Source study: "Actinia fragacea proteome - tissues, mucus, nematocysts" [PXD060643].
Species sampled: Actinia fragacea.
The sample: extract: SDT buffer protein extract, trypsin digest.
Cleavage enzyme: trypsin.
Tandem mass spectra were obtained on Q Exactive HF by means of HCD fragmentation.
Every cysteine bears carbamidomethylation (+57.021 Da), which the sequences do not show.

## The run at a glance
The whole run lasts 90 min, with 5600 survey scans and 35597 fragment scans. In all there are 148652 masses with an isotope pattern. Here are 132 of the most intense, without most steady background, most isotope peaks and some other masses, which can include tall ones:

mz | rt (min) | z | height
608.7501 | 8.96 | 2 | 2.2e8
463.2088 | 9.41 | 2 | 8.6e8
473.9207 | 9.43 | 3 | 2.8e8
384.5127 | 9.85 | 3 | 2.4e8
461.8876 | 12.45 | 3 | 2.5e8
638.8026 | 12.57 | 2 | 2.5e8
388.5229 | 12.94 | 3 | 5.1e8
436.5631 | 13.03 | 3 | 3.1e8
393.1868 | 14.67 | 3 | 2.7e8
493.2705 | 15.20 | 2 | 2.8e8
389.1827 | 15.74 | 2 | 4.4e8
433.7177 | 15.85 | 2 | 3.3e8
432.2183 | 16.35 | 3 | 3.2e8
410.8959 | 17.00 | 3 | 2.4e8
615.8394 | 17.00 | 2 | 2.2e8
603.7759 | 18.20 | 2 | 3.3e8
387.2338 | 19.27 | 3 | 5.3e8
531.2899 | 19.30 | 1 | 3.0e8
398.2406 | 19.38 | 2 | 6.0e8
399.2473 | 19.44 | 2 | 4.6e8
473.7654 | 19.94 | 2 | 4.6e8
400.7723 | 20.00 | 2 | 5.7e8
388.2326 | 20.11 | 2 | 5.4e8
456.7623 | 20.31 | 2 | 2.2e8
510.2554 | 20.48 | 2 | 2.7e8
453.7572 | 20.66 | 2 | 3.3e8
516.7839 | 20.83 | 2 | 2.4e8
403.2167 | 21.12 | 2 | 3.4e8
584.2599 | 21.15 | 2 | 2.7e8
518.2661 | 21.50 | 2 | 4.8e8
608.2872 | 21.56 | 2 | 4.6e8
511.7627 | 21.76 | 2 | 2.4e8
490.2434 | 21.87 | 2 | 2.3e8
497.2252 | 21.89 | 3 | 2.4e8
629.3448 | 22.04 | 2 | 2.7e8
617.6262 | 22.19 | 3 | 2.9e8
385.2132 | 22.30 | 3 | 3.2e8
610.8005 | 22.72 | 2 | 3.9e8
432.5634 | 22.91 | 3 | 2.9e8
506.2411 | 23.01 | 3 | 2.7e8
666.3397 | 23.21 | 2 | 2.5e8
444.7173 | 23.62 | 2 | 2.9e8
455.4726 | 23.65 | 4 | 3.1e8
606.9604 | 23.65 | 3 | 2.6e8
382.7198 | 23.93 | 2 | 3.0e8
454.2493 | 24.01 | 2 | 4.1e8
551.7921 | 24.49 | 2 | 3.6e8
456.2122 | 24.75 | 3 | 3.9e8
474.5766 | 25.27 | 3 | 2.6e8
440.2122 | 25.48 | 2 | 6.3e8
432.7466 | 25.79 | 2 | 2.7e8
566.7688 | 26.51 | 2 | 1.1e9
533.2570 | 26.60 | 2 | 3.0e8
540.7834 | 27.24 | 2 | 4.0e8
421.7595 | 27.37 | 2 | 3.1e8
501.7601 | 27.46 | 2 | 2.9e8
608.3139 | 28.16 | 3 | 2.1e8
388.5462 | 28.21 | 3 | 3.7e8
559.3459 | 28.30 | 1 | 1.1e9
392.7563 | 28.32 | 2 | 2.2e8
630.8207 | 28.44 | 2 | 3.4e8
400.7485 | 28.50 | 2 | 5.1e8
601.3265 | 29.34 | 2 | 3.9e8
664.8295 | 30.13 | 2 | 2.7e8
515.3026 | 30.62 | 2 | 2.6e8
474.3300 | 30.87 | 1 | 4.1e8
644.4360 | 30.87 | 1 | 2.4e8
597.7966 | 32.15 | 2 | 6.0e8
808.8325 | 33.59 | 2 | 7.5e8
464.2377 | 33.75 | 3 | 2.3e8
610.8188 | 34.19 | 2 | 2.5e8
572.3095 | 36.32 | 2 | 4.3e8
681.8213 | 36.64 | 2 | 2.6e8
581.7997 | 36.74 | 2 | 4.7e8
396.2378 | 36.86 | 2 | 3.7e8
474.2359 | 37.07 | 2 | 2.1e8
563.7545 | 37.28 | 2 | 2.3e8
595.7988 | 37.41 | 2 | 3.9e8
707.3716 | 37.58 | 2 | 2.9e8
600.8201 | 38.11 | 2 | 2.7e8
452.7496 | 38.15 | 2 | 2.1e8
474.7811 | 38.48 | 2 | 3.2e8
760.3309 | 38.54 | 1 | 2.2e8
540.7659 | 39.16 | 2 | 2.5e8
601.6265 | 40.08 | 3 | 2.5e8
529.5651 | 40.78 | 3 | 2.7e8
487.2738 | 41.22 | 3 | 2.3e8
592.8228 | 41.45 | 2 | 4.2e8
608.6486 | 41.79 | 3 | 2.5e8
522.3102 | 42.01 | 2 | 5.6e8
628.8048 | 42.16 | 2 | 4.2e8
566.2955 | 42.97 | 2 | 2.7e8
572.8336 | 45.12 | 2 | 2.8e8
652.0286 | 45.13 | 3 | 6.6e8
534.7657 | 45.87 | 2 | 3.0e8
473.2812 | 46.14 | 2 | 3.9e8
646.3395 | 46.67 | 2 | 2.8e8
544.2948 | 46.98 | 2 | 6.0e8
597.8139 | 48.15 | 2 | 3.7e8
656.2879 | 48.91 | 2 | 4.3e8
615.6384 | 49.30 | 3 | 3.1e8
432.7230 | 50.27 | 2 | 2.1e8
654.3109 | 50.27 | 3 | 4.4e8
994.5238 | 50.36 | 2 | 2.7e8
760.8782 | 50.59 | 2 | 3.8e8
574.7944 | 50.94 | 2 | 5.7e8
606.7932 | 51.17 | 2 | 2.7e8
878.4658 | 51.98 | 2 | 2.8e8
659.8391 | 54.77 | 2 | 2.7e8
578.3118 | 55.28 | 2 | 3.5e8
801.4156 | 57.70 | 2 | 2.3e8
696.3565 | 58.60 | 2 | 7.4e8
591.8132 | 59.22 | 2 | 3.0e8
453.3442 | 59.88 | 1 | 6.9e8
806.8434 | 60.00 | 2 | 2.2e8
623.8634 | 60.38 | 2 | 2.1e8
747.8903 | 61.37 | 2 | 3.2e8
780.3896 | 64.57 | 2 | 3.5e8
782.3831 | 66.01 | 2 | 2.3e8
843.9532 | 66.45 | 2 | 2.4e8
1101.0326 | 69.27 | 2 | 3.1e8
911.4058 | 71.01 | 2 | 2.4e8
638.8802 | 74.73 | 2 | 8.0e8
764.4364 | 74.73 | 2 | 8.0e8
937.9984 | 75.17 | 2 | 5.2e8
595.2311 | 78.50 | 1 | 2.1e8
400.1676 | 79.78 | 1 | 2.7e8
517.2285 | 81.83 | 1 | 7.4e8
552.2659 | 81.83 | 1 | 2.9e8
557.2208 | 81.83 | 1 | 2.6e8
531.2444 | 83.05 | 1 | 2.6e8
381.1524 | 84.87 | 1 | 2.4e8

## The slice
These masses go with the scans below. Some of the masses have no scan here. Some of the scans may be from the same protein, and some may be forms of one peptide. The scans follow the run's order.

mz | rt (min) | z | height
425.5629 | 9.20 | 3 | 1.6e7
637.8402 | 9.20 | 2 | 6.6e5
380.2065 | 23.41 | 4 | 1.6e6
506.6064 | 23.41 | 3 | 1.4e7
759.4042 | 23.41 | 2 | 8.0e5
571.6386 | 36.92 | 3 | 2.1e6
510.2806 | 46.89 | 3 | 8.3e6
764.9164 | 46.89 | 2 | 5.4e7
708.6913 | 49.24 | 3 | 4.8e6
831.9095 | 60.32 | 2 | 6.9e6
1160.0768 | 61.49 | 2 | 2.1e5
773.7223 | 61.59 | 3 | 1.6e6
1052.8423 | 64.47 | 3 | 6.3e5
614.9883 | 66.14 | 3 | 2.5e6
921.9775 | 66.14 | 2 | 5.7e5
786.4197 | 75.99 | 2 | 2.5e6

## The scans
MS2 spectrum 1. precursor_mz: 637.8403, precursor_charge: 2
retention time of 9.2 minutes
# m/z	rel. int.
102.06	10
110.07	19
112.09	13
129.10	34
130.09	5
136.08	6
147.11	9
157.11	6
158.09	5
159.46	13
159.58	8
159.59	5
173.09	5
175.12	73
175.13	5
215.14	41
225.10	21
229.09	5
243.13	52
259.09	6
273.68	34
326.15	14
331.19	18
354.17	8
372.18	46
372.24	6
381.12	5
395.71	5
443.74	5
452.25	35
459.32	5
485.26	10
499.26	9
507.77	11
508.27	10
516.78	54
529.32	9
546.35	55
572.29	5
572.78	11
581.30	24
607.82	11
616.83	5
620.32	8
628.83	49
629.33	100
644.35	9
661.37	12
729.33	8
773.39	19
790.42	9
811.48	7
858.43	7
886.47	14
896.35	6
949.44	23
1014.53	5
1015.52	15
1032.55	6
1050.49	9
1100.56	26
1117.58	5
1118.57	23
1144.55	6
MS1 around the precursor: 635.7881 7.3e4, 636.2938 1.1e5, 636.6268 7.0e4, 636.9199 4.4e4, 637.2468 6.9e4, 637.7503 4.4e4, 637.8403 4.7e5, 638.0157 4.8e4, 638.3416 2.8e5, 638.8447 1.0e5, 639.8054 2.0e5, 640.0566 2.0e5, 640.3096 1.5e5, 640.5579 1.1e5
Assigned peaks: 175.12 -> y1 +R, 459.32 -> y3 +KR, 546.35 -> y4 +S, 661.37 -> y5 +D, 331.19 -> y5++, 790.42 -> y6 +E, 395.71 -> y6++, 452.25 -> y7++ +L, 1032.55 -> y8 +E, 516.78 -> y8++, 581.30 -> y9++ +E, 243.13 -> b2 +LE, 372.18 -> b3 +E, 485.26 -> b4 +L, 729.33 -> b6 +ED, 1100.56 -> b9 +SKR, 157.11 -> y1-H2O, 158.09 -> y1-NH3, 529.32 -> y4-NH3, 644.35 -> y5-NH3, 773.39 -> y6-NH3, 886.47 -> y7-NH3, 443.74 -> y7-NH3++, 1014.53 -> y8-H2O, 1015.52 -> y8-NH3, 507.77 -> y8-H2O++, 508.27 -> y8-NH3++, 1144.55 -> y9-NH3, 572.29 -> y9-H2O++, 572.78 -> y9-NH3++, 354.17 -> b3-H2O, 215.14 -> a2, 628.83 -> prec-H2O++, 629.33 -> prec-NH3++, 259.09 -> internal EE, 372.24 -> internal SKR, 102.06 -> immonium E, 112.09 -> immonium R-NH3
Interpretation: LEELEDSKRR (confident)
Source protein: Myosin heavy chain, striated muscle-like isoform X1 (LOC116299520, A0A6P8IE54, Actinia tenebrosa)

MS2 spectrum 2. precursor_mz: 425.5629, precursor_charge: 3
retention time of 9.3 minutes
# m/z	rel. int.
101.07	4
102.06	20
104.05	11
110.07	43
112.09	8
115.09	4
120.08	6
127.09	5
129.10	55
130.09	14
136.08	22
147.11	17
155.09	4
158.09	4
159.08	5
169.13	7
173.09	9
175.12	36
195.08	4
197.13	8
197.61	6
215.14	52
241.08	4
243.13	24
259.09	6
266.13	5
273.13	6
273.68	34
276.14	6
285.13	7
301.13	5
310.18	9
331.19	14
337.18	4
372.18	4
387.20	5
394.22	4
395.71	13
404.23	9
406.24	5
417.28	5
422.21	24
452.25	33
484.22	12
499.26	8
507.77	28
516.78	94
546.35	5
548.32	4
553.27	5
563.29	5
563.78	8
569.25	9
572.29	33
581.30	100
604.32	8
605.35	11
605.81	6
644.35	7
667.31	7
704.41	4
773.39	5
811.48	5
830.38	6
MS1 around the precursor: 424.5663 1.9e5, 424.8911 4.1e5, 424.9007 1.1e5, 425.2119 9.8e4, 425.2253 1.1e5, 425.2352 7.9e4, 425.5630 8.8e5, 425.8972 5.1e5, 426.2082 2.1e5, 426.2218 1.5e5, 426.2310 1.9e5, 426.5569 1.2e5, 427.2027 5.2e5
The same neutral mass as scan 1, in a different charge state and at about the same time. Recurring here: scan 1's b3, y1, y4, y5++, y6++, y7++, y8++ and y9++.
Assigned peaks: 175.12 -> y1 +R, 546.35 -> y4 +SKR, 273.68 -> y4++, 331.19 -> y5++ +D, 395.71 -> y6++ +E, 452.25 -> y7++ +L, 516.78 -> y8++ +E, 581.30 -> y9++ +E, 243.13 -> b2 +LE, 372.18 -> b3 +E, 158.09 -> y1-NH3, 644.35 -> y5-NH3, 773.39 -> y6-NH3, 387.20 -> y6-NH3++, 507.77 -> y8-H2O++, 572.29 -> y9-H2O++, 215.14 -> a2, 241.08 -> internal EE-H2O, 259.09 -> internal EE, 102.06 -> immonium E, 112.09 -> immonium R-NH3
Interpretation: LEELEDSKRR (confident)
Source protein: Myosin heavy chain, striated muscle-like isoform X1 (LOC116299520, A0A6P8IE54, Actinia tenebrosa)

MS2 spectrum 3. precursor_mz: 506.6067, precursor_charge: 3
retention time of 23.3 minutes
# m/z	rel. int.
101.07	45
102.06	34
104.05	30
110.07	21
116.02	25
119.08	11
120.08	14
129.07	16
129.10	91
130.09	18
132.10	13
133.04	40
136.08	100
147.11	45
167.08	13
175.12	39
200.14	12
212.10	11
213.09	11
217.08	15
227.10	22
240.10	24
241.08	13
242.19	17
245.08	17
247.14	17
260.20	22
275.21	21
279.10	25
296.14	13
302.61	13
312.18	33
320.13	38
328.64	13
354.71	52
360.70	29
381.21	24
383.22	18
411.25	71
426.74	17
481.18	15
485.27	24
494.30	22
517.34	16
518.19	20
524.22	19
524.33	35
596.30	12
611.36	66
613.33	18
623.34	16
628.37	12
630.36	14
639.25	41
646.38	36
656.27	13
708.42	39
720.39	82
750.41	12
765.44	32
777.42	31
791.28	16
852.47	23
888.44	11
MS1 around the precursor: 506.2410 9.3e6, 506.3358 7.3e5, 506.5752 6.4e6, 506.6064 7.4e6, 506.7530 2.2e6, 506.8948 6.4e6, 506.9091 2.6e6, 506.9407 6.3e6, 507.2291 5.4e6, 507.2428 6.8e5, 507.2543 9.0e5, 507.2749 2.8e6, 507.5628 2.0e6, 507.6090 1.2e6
Assigned peaks: 147.11 -> y1 +K, 275.21 -> y2 +K, 517.34 -> y4 +EL, 646.38 -> y5 +E, 777.42 -> y6 +M, 485.27 -> b4, 613.33 -> b5 +Q, 129.10 -> y1-H2O, 130.09 -> y1-NH3, 628.37 -> y5-H2O, 888.44 -> y7-NH3, 596.30 -> b5-NH3, 101.07 -> immonium Q, 102.06 -> immonium E, 104.05 -> immonium M
Interpretation: KNLEQQMEELKK (confident)
Source protein: Myosin heavy chain, striated muscle-like isoform X1 (LOC116299520, A0A6P8IE54, Actinia tenebrosa)
Further peaks fit a co-eluting peptide: QEYDESGPSIVHR [z=3] - 175.12 -> y1, 312.18 -> y2, 411.25 -> y3, 524.33 -> y4, 611.36 -> y5, 708.42 -> y6, 765.44 -> y7, 852.47 -> y8

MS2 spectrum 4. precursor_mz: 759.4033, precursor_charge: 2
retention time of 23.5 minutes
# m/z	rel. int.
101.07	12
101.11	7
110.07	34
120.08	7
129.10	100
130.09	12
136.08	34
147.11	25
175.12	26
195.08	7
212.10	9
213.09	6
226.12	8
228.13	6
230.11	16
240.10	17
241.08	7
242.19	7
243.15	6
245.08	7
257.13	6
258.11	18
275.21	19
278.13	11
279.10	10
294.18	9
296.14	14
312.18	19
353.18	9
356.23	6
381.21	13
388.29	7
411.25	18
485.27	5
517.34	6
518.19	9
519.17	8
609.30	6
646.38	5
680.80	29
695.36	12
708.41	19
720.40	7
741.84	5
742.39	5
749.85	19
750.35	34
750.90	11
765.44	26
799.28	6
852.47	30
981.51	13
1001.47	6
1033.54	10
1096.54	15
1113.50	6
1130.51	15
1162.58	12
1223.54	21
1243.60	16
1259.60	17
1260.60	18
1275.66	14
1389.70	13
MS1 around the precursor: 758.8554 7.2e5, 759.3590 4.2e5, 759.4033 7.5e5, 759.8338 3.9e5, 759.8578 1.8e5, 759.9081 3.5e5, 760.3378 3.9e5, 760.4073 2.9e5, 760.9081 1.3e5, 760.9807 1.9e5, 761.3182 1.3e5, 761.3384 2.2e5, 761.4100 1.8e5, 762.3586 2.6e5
The same neutral mass as scan 3, at another charge and at about the same time. Recurring here: scan 3's b4, y1, y2, y4 and y5.
Assigned peaks: 147.11 -> y1 +K, 275.21 -> y2 +K, 388.29 -> y3 +L, 517.34 -> y4 +E, 646.38 -> y5 +E, 1033.54 -> y8 +QQM, 1162.58 -> y9 +E, 1275.66 -> y10 +L, 1389.70 -> y11 +N, 695.36 -> y11++, 243.15 -> b2 +KN, 356.23 -> b3 +L, 485.27 -> b4 +E, 1001.47 -> b8, 1130.51 -> b9 +E, 1243.60 -> b10 +L, 129.10 -> y1-H2O, 130.09 -> y1-NH3, 226.12 -> b2-NH3, 1113.50 -> b9-NH3, 101.11 -> a1, 750.90 -> prec-NH3++, 518.19 -> internal QMEE, 101.07 -> immonium Q
Interpretation: KNLEQQMEELKK (confident)
Source protein: Myosin heavy chain, striated muscle-like isoform X1 (LOC116299520, A0A6P8IE54, Actinia tenebrosa)
Further peaks fit a co-eluting peptide: QEYDESGPSIVHR [z=2] - 175.12 -> y1, 258.11 -> b2, 312.18 -> y2, 411.25 -> y3, 708.41 -> y6, 765.44 -> y7, 852.47 -> y8, 981.51 -> y9, 1096.54 -> y10, 1259.60 -> y11

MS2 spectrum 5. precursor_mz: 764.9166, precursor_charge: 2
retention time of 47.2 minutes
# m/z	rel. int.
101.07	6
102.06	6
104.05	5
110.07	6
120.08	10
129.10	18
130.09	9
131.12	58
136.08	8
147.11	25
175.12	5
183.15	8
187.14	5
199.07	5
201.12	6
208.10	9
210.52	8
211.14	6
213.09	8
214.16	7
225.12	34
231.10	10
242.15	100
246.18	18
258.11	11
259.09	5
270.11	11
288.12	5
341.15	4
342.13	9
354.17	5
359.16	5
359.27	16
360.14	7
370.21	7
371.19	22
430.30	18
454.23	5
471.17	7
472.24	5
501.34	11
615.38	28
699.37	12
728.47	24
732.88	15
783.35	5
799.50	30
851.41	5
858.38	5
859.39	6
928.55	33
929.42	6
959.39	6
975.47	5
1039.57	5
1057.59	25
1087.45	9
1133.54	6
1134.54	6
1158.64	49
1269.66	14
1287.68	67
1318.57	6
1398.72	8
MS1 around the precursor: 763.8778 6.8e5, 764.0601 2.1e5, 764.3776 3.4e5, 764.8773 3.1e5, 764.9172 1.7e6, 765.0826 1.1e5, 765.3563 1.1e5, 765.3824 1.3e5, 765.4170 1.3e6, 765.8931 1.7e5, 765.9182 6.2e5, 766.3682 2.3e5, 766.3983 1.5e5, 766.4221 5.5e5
Assigned peaks: 147.11 -> y1 +K, 246.18 -> y2 +V, 359.27 -> y3 +L, 430.30 -> y4 +A, 501.34 -> y5 +A, 615.38 -> y6 +N, 728.47 -> y7 +L, 799.50 -> y8 +A, 928.55 -> y9 +E, 1057.59 -> y10 +E, 1158.64 -> y11 +T, 1287.68 -> y12 +E, 242.15 -> b2 +LQ, 371.19 -> b3 +E, 472.24 -> b4 +T, 129.10 -> y1-H2O, 130.09 -> y1-NH3, 1269.66 -> y12-H2O, 1398.72 -> y13-NH3, 699.37 -> y13-H2O++, 225.12 -> b2-NH3, 354.17 -> b3-NH3, 454.23 -> b4-H2O, 783.35 -> b7-H2O, 214.16 -> a2, 213.09 -> internal ET-H2O, 231.10 -> internal ET, 258.11 -> internal QE, 259.09 -> internal EE, 341.15 -> internal QET-H2O, 342.13 -> internal ETE-H2O, 359.16 -> internal QET, 360.14 -> internal ETE, 370.21 -> internal ALNA, 101.07 -> immonium Q, 102.06 -> immonium E
Interpretation: LQETEEALNAALVK (confident)
Source protein: Myosin heavy chain, striated muscle-like isoform X1 (LOC116299520, A0A6P8IE54, Actinia tenebrosa)

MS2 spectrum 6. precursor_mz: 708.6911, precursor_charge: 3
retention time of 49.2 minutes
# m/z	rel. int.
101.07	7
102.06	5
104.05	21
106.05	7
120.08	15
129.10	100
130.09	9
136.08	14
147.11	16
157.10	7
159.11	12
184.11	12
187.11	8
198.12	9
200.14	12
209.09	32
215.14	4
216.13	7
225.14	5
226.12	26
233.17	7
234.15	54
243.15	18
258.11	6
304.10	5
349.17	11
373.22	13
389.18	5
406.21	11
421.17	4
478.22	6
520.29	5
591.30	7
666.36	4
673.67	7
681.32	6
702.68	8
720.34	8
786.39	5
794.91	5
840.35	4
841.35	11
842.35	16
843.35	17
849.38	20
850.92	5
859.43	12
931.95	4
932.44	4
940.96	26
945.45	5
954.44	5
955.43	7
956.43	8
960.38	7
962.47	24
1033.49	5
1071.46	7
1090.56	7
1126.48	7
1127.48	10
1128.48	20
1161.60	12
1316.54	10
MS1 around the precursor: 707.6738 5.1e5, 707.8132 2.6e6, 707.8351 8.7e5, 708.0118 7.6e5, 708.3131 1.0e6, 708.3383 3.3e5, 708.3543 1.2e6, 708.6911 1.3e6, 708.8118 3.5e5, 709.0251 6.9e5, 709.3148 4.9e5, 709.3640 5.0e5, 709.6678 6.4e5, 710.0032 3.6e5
Assigned peaks: 147.11 -> y1 +K, 234.15 -> y2 +S, 349.17 -> y3 +D, 478.22 -> y4 +E, 591.30 -> y5 +L, 720.34 -> y6 +E, 1090.56 -> y9 +KLE, 666.36 -> y12++ +GIA, 794.91 -> y14++ +QE, 859.43 -> y15++ +E, 940.96 -> y16++ +Y, 243.15 -> b2 +NK, 406.21 -> b3 +Y, 849.38 -> b7, 962.47 -> b8 +I, 1033.49 -> b9 +A, 1161.60 -> b10 +K, 945.45 -> b16++, 129.10 -> y1-H2O, 130.09 -> y1-NH3, 216.13 -> y2-H2O, 786.39 -> y14-NH3++, 850.92 -> y15-NH3++, 931.95 -> y16-H2O++, 932.44 -> y16-NH3++, 225.14 -> b2-H2O, 226.12 -> b2-NH3, 389.18 -> b3-NH3, 702.68 -> prec-NH3+++, 200.14 -> internal AK, 258.11 -> internal EQ, 421.17 -> internal YEQ, 101.07 -> immonium Q, 102.06 -> immonium E, 136.08 -> immonium Y
Interpretation: NKYEQEGIAKLEELEDSK picked at isotope +1 (confident)
Source protein: Myosin heavy chain, striated muscle-like isoform X1 (LOC116299520, A0A6P8IE54, Actinia tenebrosa)

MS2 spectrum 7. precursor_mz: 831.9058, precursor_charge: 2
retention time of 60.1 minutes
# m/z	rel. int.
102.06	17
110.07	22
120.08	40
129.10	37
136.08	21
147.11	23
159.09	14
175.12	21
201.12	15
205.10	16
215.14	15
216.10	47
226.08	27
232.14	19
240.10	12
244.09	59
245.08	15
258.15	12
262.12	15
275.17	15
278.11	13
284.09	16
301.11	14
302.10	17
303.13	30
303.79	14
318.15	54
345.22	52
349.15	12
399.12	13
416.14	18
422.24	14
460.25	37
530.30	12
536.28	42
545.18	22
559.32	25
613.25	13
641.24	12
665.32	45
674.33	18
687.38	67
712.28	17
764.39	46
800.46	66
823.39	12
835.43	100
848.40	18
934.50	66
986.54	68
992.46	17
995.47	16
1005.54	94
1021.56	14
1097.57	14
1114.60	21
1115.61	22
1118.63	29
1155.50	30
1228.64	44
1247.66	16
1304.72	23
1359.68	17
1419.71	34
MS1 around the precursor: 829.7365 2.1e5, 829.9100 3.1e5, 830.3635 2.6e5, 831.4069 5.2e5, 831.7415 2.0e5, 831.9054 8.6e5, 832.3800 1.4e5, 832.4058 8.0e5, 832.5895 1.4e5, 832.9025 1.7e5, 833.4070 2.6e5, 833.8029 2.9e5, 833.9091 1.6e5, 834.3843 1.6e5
Assigned peaks: 147.11 -> y1 +K, 275.17 -> y2 +Q, 422.24 -> y3 +F, 536.28 -> y4 +N, 665.32 -> y5 +E, 764.39 -> y6 +V, 835.43 -> y7 +A, 934.50 -> y8 +V, 1005.54 -> y9 +A, 1118.63 -> y10 +L, 1247.66 -> y11 +E, 1419.71 -> y13 +GD, 244.09 -> b2 +NE, 301.11 -> b3 +G, 416.14 -> b4 +D, 545.18 -> b5 +E, 129.10 -> y1-H2O, 258.15 -> y2-NH3, 226.08 -> b2-H2O, 284.09 -> b3-NH3, 399.12 -> b4-NH3, 641.24 -> b6-NH3, 712.28 -> b7-NH3, 216.10 -> a2, 823.39 -> prec-NH3++, 245.08 -> internal DE, 262.12 -> internal NF, 302.10 -> internal EGD, 102.06 -> immonium E, 120.08 -> immonium F
Interpretation: NEGDELAVAVENFQK (confident)
Source protein: Myosin heavy chain, striated muscle-like isoform X1 (LOC116299520, A0A6P8IE54, Actinia tenebrosa)

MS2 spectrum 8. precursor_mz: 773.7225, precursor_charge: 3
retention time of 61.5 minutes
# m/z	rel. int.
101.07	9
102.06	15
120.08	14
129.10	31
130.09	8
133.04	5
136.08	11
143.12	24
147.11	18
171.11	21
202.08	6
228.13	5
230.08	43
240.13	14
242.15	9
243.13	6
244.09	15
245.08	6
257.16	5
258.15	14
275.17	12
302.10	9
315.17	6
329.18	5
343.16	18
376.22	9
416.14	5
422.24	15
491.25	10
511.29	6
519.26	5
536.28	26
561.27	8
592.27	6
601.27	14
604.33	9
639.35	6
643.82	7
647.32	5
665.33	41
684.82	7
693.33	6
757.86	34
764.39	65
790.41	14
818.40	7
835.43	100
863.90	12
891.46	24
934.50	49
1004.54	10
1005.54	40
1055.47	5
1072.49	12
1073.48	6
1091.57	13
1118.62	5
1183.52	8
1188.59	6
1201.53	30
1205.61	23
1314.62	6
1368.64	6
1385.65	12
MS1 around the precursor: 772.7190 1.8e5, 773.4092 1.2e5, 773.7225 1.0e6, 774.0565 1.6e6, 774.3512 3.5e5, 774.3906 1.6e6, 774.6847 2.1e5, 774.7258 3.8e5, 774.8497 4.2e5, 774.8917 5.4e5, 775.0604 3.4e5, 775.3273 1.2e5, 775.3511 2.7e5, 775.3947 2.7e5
Against scan 7, this peptide measures about 656.35 Da heavier. The peaks in common include that scan's y3, y4, y5, y6, y7, y8, y9 and y10. Moved by the same mass: scan 7's b4 to 1072.49 (b10 here), b5 to 1201.53 (b11 here).
Assigned peaks: 147.11 -> y1 +K, 275.17 -> y2 +Q, 422.24 -> y3 +F, 536.28 -> y4 +N, 665.33 -> y5 +E, 764.39 -> y6 +V, 835.43 -> y7 +A, 934.50 -> y8 +V, 1005.54 -> y9 +A, 1118.62 -> y10 +L, 258.15 -> b2 +EK, 329.18 -> b3 +A, 1072.49 -> b10, 1201.53 -> b11 +E, 601.27 -> b11++, 1314.62 -> b12 +L, 1385.65 -> b13 +A, 693.33 -> b13++, 129.10 -> y1-H2O, 130.09 -> y1-NH3, 257.16 -> y2-H2O, 519.26 -> y4-NH3, 647.32 -> y5-H2O, 818.40 -> y7-NH3, 240.13 -> b2-H2O, 511.29 -> b5-H2O, 639.35 -> b6-H2O, 1055.47 -> b10-NH3, 1183.52 -> b11-H2O, 592.27 -> b11-H2O++, 1368.64 -> b13-NH3, 684.82 -> b13-NH3++, 102.06 -> a1, 143.12 -> internal AV-CO, 171.11 -> internal AV, 242.15 -> internal LQ, 243.13 -> internal EL, 244.09 -> internal NE, 245.08 -> internal DE, 302.10 -> internal EGD, 416.14 -> internal NEGD, 101.07 -> immonium Q, 120.08 -> immonium F
Interpretation: EKASLQNEGDELAVAVENFQK (confident)
Source protein: Myosin heavy chain, striated muscle-like isoform X1 (LOC116299520, A0A6P8IE54, Actinia tenebrosa)
Further peaks fit a co-eluting peptide: DNINSLTWIDGATK [z=2] - 230.08 -> b2, 343.16 -> b3, 376.22 -> y4, 491.25 -> y5, 604.33 -> y6, 790.41 -> y7, 891.46 -> y8, 1004.54 -> y9, 1091.57 -> y10, 1205.61 -> y11

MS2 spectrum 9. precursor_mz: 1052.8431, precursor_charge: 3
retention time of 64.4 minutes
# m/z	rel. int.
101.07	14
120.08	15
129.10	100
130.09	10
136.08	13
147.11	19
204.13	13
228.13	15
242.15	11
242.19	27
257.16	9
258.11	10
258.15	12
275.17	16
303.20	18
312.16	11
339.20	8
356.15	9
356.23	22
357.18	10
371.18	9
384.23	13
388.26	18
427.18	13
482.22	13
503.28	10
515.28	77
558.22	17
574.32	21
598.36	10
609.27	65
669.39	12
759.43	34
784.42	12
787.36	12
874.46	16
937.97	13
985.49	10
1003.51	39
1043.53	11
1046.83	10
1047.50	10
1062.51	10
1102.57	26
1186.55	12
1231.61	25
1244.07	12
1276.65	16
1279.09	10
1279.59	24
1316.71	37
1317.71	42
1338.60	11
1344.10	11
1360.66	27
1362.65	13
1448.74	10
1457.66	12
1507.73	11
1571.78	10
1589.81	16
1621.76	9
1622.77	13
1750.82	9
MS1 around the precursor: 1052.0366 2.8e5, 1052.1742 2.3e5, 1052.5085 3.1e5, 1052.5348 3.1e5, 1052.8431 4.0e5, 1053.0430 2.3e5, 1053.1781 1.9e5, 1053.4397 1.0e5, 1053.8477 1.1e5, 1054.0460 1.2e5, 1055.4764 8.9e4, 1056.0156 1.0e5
Assigned peaks: 147.11 -> y1 +K, 275.17 -> y2 +Q, 388.26 -> y3 +I, 503.28 -> y4 +D, 574.32 -> y5 +A, 759.43 -> y7 +GK, 874.46 -> y8 +D, 1003.51 -> y9 +E, 1102.57 -> y10 +V, 1231.61 -> y11 +E, 1360.66 -> y12 +E, 1507.73 -> y13 +F, 1621.76 -> y14 +N, 1750.82 -> y15 +E, 1047.50 -> y18++ +TLQ[Deamidated], 1186.55 -> y20++ +YD, 1244.07 -> y21++ +D, 1279.59 -> y22++ +A, 1344.10 -> y23++ +E, 1457.66 -> y25++ +NL, 242.19 -> b2 +LK, 356.23 -> b3 +N, 598.36 -> b5 +LE, 669.39 -> b6 +A, 784.42 -> b7 +D, 1062.51 -> b9 +YD, 1276.65 -> b11 +TL, 129.10 -> y1-H2O, 130.09 -> y1-NH3, 257.16 -> y2-H2O, 258.15 -> y2-NH3, 985.49 -> y9-H2O, 339.20 -> b3-NH3, 1046.83 -> prec-NH3+++, 228.13 -> internal NL, 242.15 -> internal IQ, 357.18 -> internal NLE, 101.07 -> immonium Q, 120.08 -> immonium F, 136.08 -> immonium Y, 1622.77 -> y14 13C
Interpretation: LKNLEADYDTLQ[Deamidated]ENFEEVEDGKADIQK picked at isotope +1 (likely); LKNLEADYDTLQEN[Deamidated]FEEVEDGKADIQK picked at isotope +1 (unlikely)
Source protein: Myosin heavy chain, striated muscle-like isoform X1 (LOC116299520, A0A6P8IE54, Actinia tenebrosa)

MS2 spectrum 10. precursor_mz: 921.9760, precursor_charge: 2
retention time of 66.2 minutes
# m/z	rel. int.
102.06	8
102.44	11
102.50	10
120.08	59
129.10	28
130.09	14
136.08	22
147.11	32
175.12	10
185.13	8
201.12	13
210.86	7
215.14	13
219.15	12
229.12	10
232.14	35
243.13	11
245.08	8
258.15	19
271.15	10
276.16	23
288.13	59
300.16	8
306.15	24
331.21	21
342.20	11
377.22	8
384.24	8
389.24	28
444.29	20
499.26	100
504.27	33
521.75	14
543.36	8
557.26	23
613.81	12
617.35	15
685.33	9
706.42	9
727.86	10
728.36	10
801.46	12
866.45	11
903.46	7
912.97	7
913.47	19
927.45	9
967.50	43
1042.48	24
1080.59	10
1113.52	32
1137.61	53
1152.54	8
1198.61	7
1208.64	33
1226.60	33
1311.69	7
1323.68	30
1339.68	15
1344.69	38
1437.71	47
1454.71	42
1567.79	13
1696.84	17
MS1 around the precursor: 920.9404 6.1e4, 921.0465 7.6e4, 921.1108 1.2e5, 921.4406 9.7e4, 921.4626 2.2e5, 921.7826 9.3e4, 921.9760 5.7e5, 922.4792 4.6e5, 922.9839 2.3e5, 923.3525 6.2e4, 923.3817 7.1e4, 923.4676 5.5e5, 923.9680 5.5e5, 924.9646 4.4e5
Assigned peaks: 147.11 -> y1 +K, 276.16 -> y2 +E, 389.24 -> y3 +L, 504.27 -> y4 +D, 617.35 -> y5 +I, 801.46 -> y7 +AL, 1344.69 -> y12, 271.15 -> b2 +NR, 384.24 -> b3 +L, 499.26 -> b4 +N[Deamidated], 685.33 -> b6 +GE, 927.45 -> b8 +LE, 1042.48 -> b9 +D, 521.75 -> b9++, 1113.52 -> b10 +A, 557.26 -> b10++, 1226.60 -> b11 +L, 613.81 -> b11++, 1339.68 -> b12 +I, 1454.71 -> b13 +D, 727.86 -> b13++, 1567.79 -> b14 +L, 1696.84 -> b15 +E, 129.10 -> y1-H2O, 130.09 -> y1-NH3, 258.15 -> y2-H2O, 1198.61 -> a11, 1311.69 -> a12, 912.97 -> prec-H2O++, 913.47 -> prec-NH3++, 185.13 -> internal AL, 201.12 -> internal LN[Deamidated]-CO, 215.14 -> internal EL-CO, 229.12 -> internal LN[Deamidated], 243.13 -> internal EL, 245.08 -> internal ED, 300.16 -> internal GEL, 342.20 -> internal LID, 102.06 -> immonium E, 728.36 -> b13++ 13C
Interpretation: NRLN[Deamidated]GELEDALIDLEK (confident)
Source protein: Myosin heavy chain, striated muscle-like isoform X1 (LOC116299520, A0A6P8IE54, Actinia tenebrosa)

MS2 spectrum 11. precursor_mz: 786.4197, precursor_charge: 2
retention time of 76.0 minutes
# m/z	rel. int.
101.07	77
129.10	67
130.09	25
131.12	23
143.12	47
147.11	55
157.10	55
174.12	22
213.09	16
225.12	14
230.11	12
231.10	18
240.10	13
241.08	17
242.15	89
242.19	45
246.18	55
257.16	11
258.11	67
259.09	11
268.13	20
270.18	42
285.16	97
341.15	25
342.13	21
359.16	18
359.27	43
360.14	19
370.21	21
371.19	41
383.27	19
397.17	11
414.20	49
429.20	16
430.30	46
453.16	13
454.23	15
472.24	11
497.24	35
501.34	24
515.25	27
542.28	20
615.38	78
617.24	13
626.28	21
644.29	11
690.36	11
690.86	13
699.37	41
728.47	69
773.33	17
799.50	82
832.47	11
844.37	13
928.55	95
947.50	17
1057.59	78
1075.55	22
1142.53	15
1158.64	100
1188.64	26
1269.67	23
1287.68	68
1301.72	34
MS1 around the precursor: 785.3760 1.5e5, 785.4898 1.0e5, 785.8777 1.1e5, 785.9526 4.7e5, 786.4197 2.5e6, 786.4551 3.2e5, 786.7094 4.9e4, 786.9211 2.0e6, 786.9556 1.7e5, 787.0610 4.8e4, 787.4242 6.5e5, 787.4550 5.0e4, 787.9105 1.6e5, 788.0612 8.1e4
Against scan 5, the neutral mass is about 43.01 Da heavier. The peaks in common include scan 5's y5, y6, y7, y8, y9, y10, y11 and y12. Moved by the same mass: scan 5's b2 to 285.16, b3 to 414.20, b4 to 515.25.
Assigned peaks: 147.11 -> y1 +K, 246.18 -> y2 +V, 359.27 -> y3 +L, 430.30 -> y4 +A, 501.34 -> y5 +A, 615.38 -> y6 +N, 728.47 -> y7 +L, 799.50 -> y8 +A, 928.55 -> y9 +E, 1057.59 -> y10 +E, 1158.64 -> y11 +T, 1287.68 -> y12 +E, 157.10 -> b1 +[Carbamyl]-L, 285.16 -> b2 +Q, 414.20 -> b3 +E, 515.25 -> b4 +T, 644.29 -> b5 +E, 773.33 -> b6 +E, 844.37 -> b7 +A, 1142.53 -> b10 +LNA, 130.09 -> y1-NH3, 1269.67 -> y12-H2O, 699.37 -> y13-H2O++, 268.13 -> b2-NH3, 397.17 -> b3-NH3, 497.24 -> b4-H2O, 626.28 -> b5-H2O, 129.10 -> a1, 257.16 -> a2, 213.09 -> internal ET-H2O, 230.11 -> internal QE-CO, 231.10 -> internal ET, 240.10 -> internal QE-H2O, 241.08 -> internal EE-H2O, 258.11 -> internal QE, 259.09 -> internal EE, 341.15 -> internal QET-H2O, 342.13 -> internal ETE-H2O, 359.16 -> internal QET, 360.14 -> internal ETE, 370.21 -> internal ALNA, 101.07 -> immonium Q
Interpretation: [Carbamyl]-LQETEEALNAALVK (probable)
Source protein: Myosin heavy chain, striated muscle-like isoform X1 (LOC116299520, A0A6P8IE54, Actinia tenebrosa)

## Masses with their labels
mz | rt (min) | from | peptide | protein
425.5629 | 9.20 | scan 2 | LEELEDSKRR | Myosin heavy chain, striated muscle-like isoform X1 (A0A6P8IE54)
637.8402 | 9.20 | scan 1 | LEELEDSKRR | Myosin heavy chain, striated muscle-like isoform X1 (A0A6P8IE54)
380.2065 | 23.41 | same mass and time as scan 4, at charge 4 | KNLEQQMEELKK | Myosin heavy chain, striated muscle-like isoform X1 (A0A6P8IE54)
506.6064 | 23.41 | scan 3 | KNLEQQMEELKK | Myosin heavy chain, striated muscle-like isoform X1 (A0A6P8IE54)
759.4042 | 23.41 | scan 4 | KNLEQQMEELKK | Myosin heavy chain, striated muscle-like isoform X1 (A0A6P8IE54)
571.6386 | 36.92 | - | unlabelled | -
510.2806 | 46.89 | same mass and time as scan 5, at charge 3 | LQETEEALNAALVK | Myosin heavy chain, striated muscle-like isoform X1 (A0A6P8IE54)
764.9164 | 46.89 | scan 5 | LQETEEALNAALVK | Myosin heavy chain, striated muscle-like isoform X1 (A0A6P8IE54)
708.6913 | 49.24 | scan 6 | NKYEQEGIAKLEELEDSK picked at isotope +1 | Myosin heavy chain, striated muscle-like isoform X1 (A0A6P8IE54)
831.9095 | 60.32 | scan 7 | NEGDELAVAVENFQK | Myosin heavy chain, striated muscle-like isoform X1 (A0A6P8IE54)
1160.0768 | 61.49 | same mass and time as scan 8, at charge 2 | EKASLQNEGDELAVAVENFQK | Myosin heavy chain, striated muscle-like isoform X1 (A0A6P8IE54)
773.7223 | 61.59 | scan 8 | EKASLQNEGDELAVAVENFQK | Myosin heavy chain, striated muscle-like isoform X1 (A0A6P8IE54)
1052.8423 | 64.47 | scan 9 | LKNLEADYDTLQ[Deamidated]ENFEEVEDGKADIQK picked at isotope +1 (uncertain) | Myosin heavy chain, striated muscle-like isoform X1 (A0A6P8IE54)
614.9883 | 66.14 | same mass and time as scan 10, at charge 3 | NRLN[Deamidated]GELEDALIDLEK | Myosin heavy chain, striated muscle-like isoform X1 (A0A6P8IE54)
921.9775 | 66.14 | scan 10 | NRLN[Deamidated]GELEDALIDLEK | Myosin heavy chain, striated muscle-like isoform X1 (A0A6P8IE54)
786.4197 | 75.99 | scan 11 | [Carbamyl]-LQETEEALNAALVK | Myosin heavy chain, striated muscle-like isoform X1 (A0A6P8IE54)

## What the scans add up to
- Scans 1, 2, 3, 4, 5, 6, 7, 8, 9, 10 and 11: 8 peptides of Myosin heavy chain, striated muscle-like isoform X1 (LOC116299520, A0A6P8IE54, Actinia tenebrosa). These scans cover residues 1210-1230, 1296-1307, 1323-1349, 1363-1382, 1387-1400 and 1409-1424 of its 1948 residues.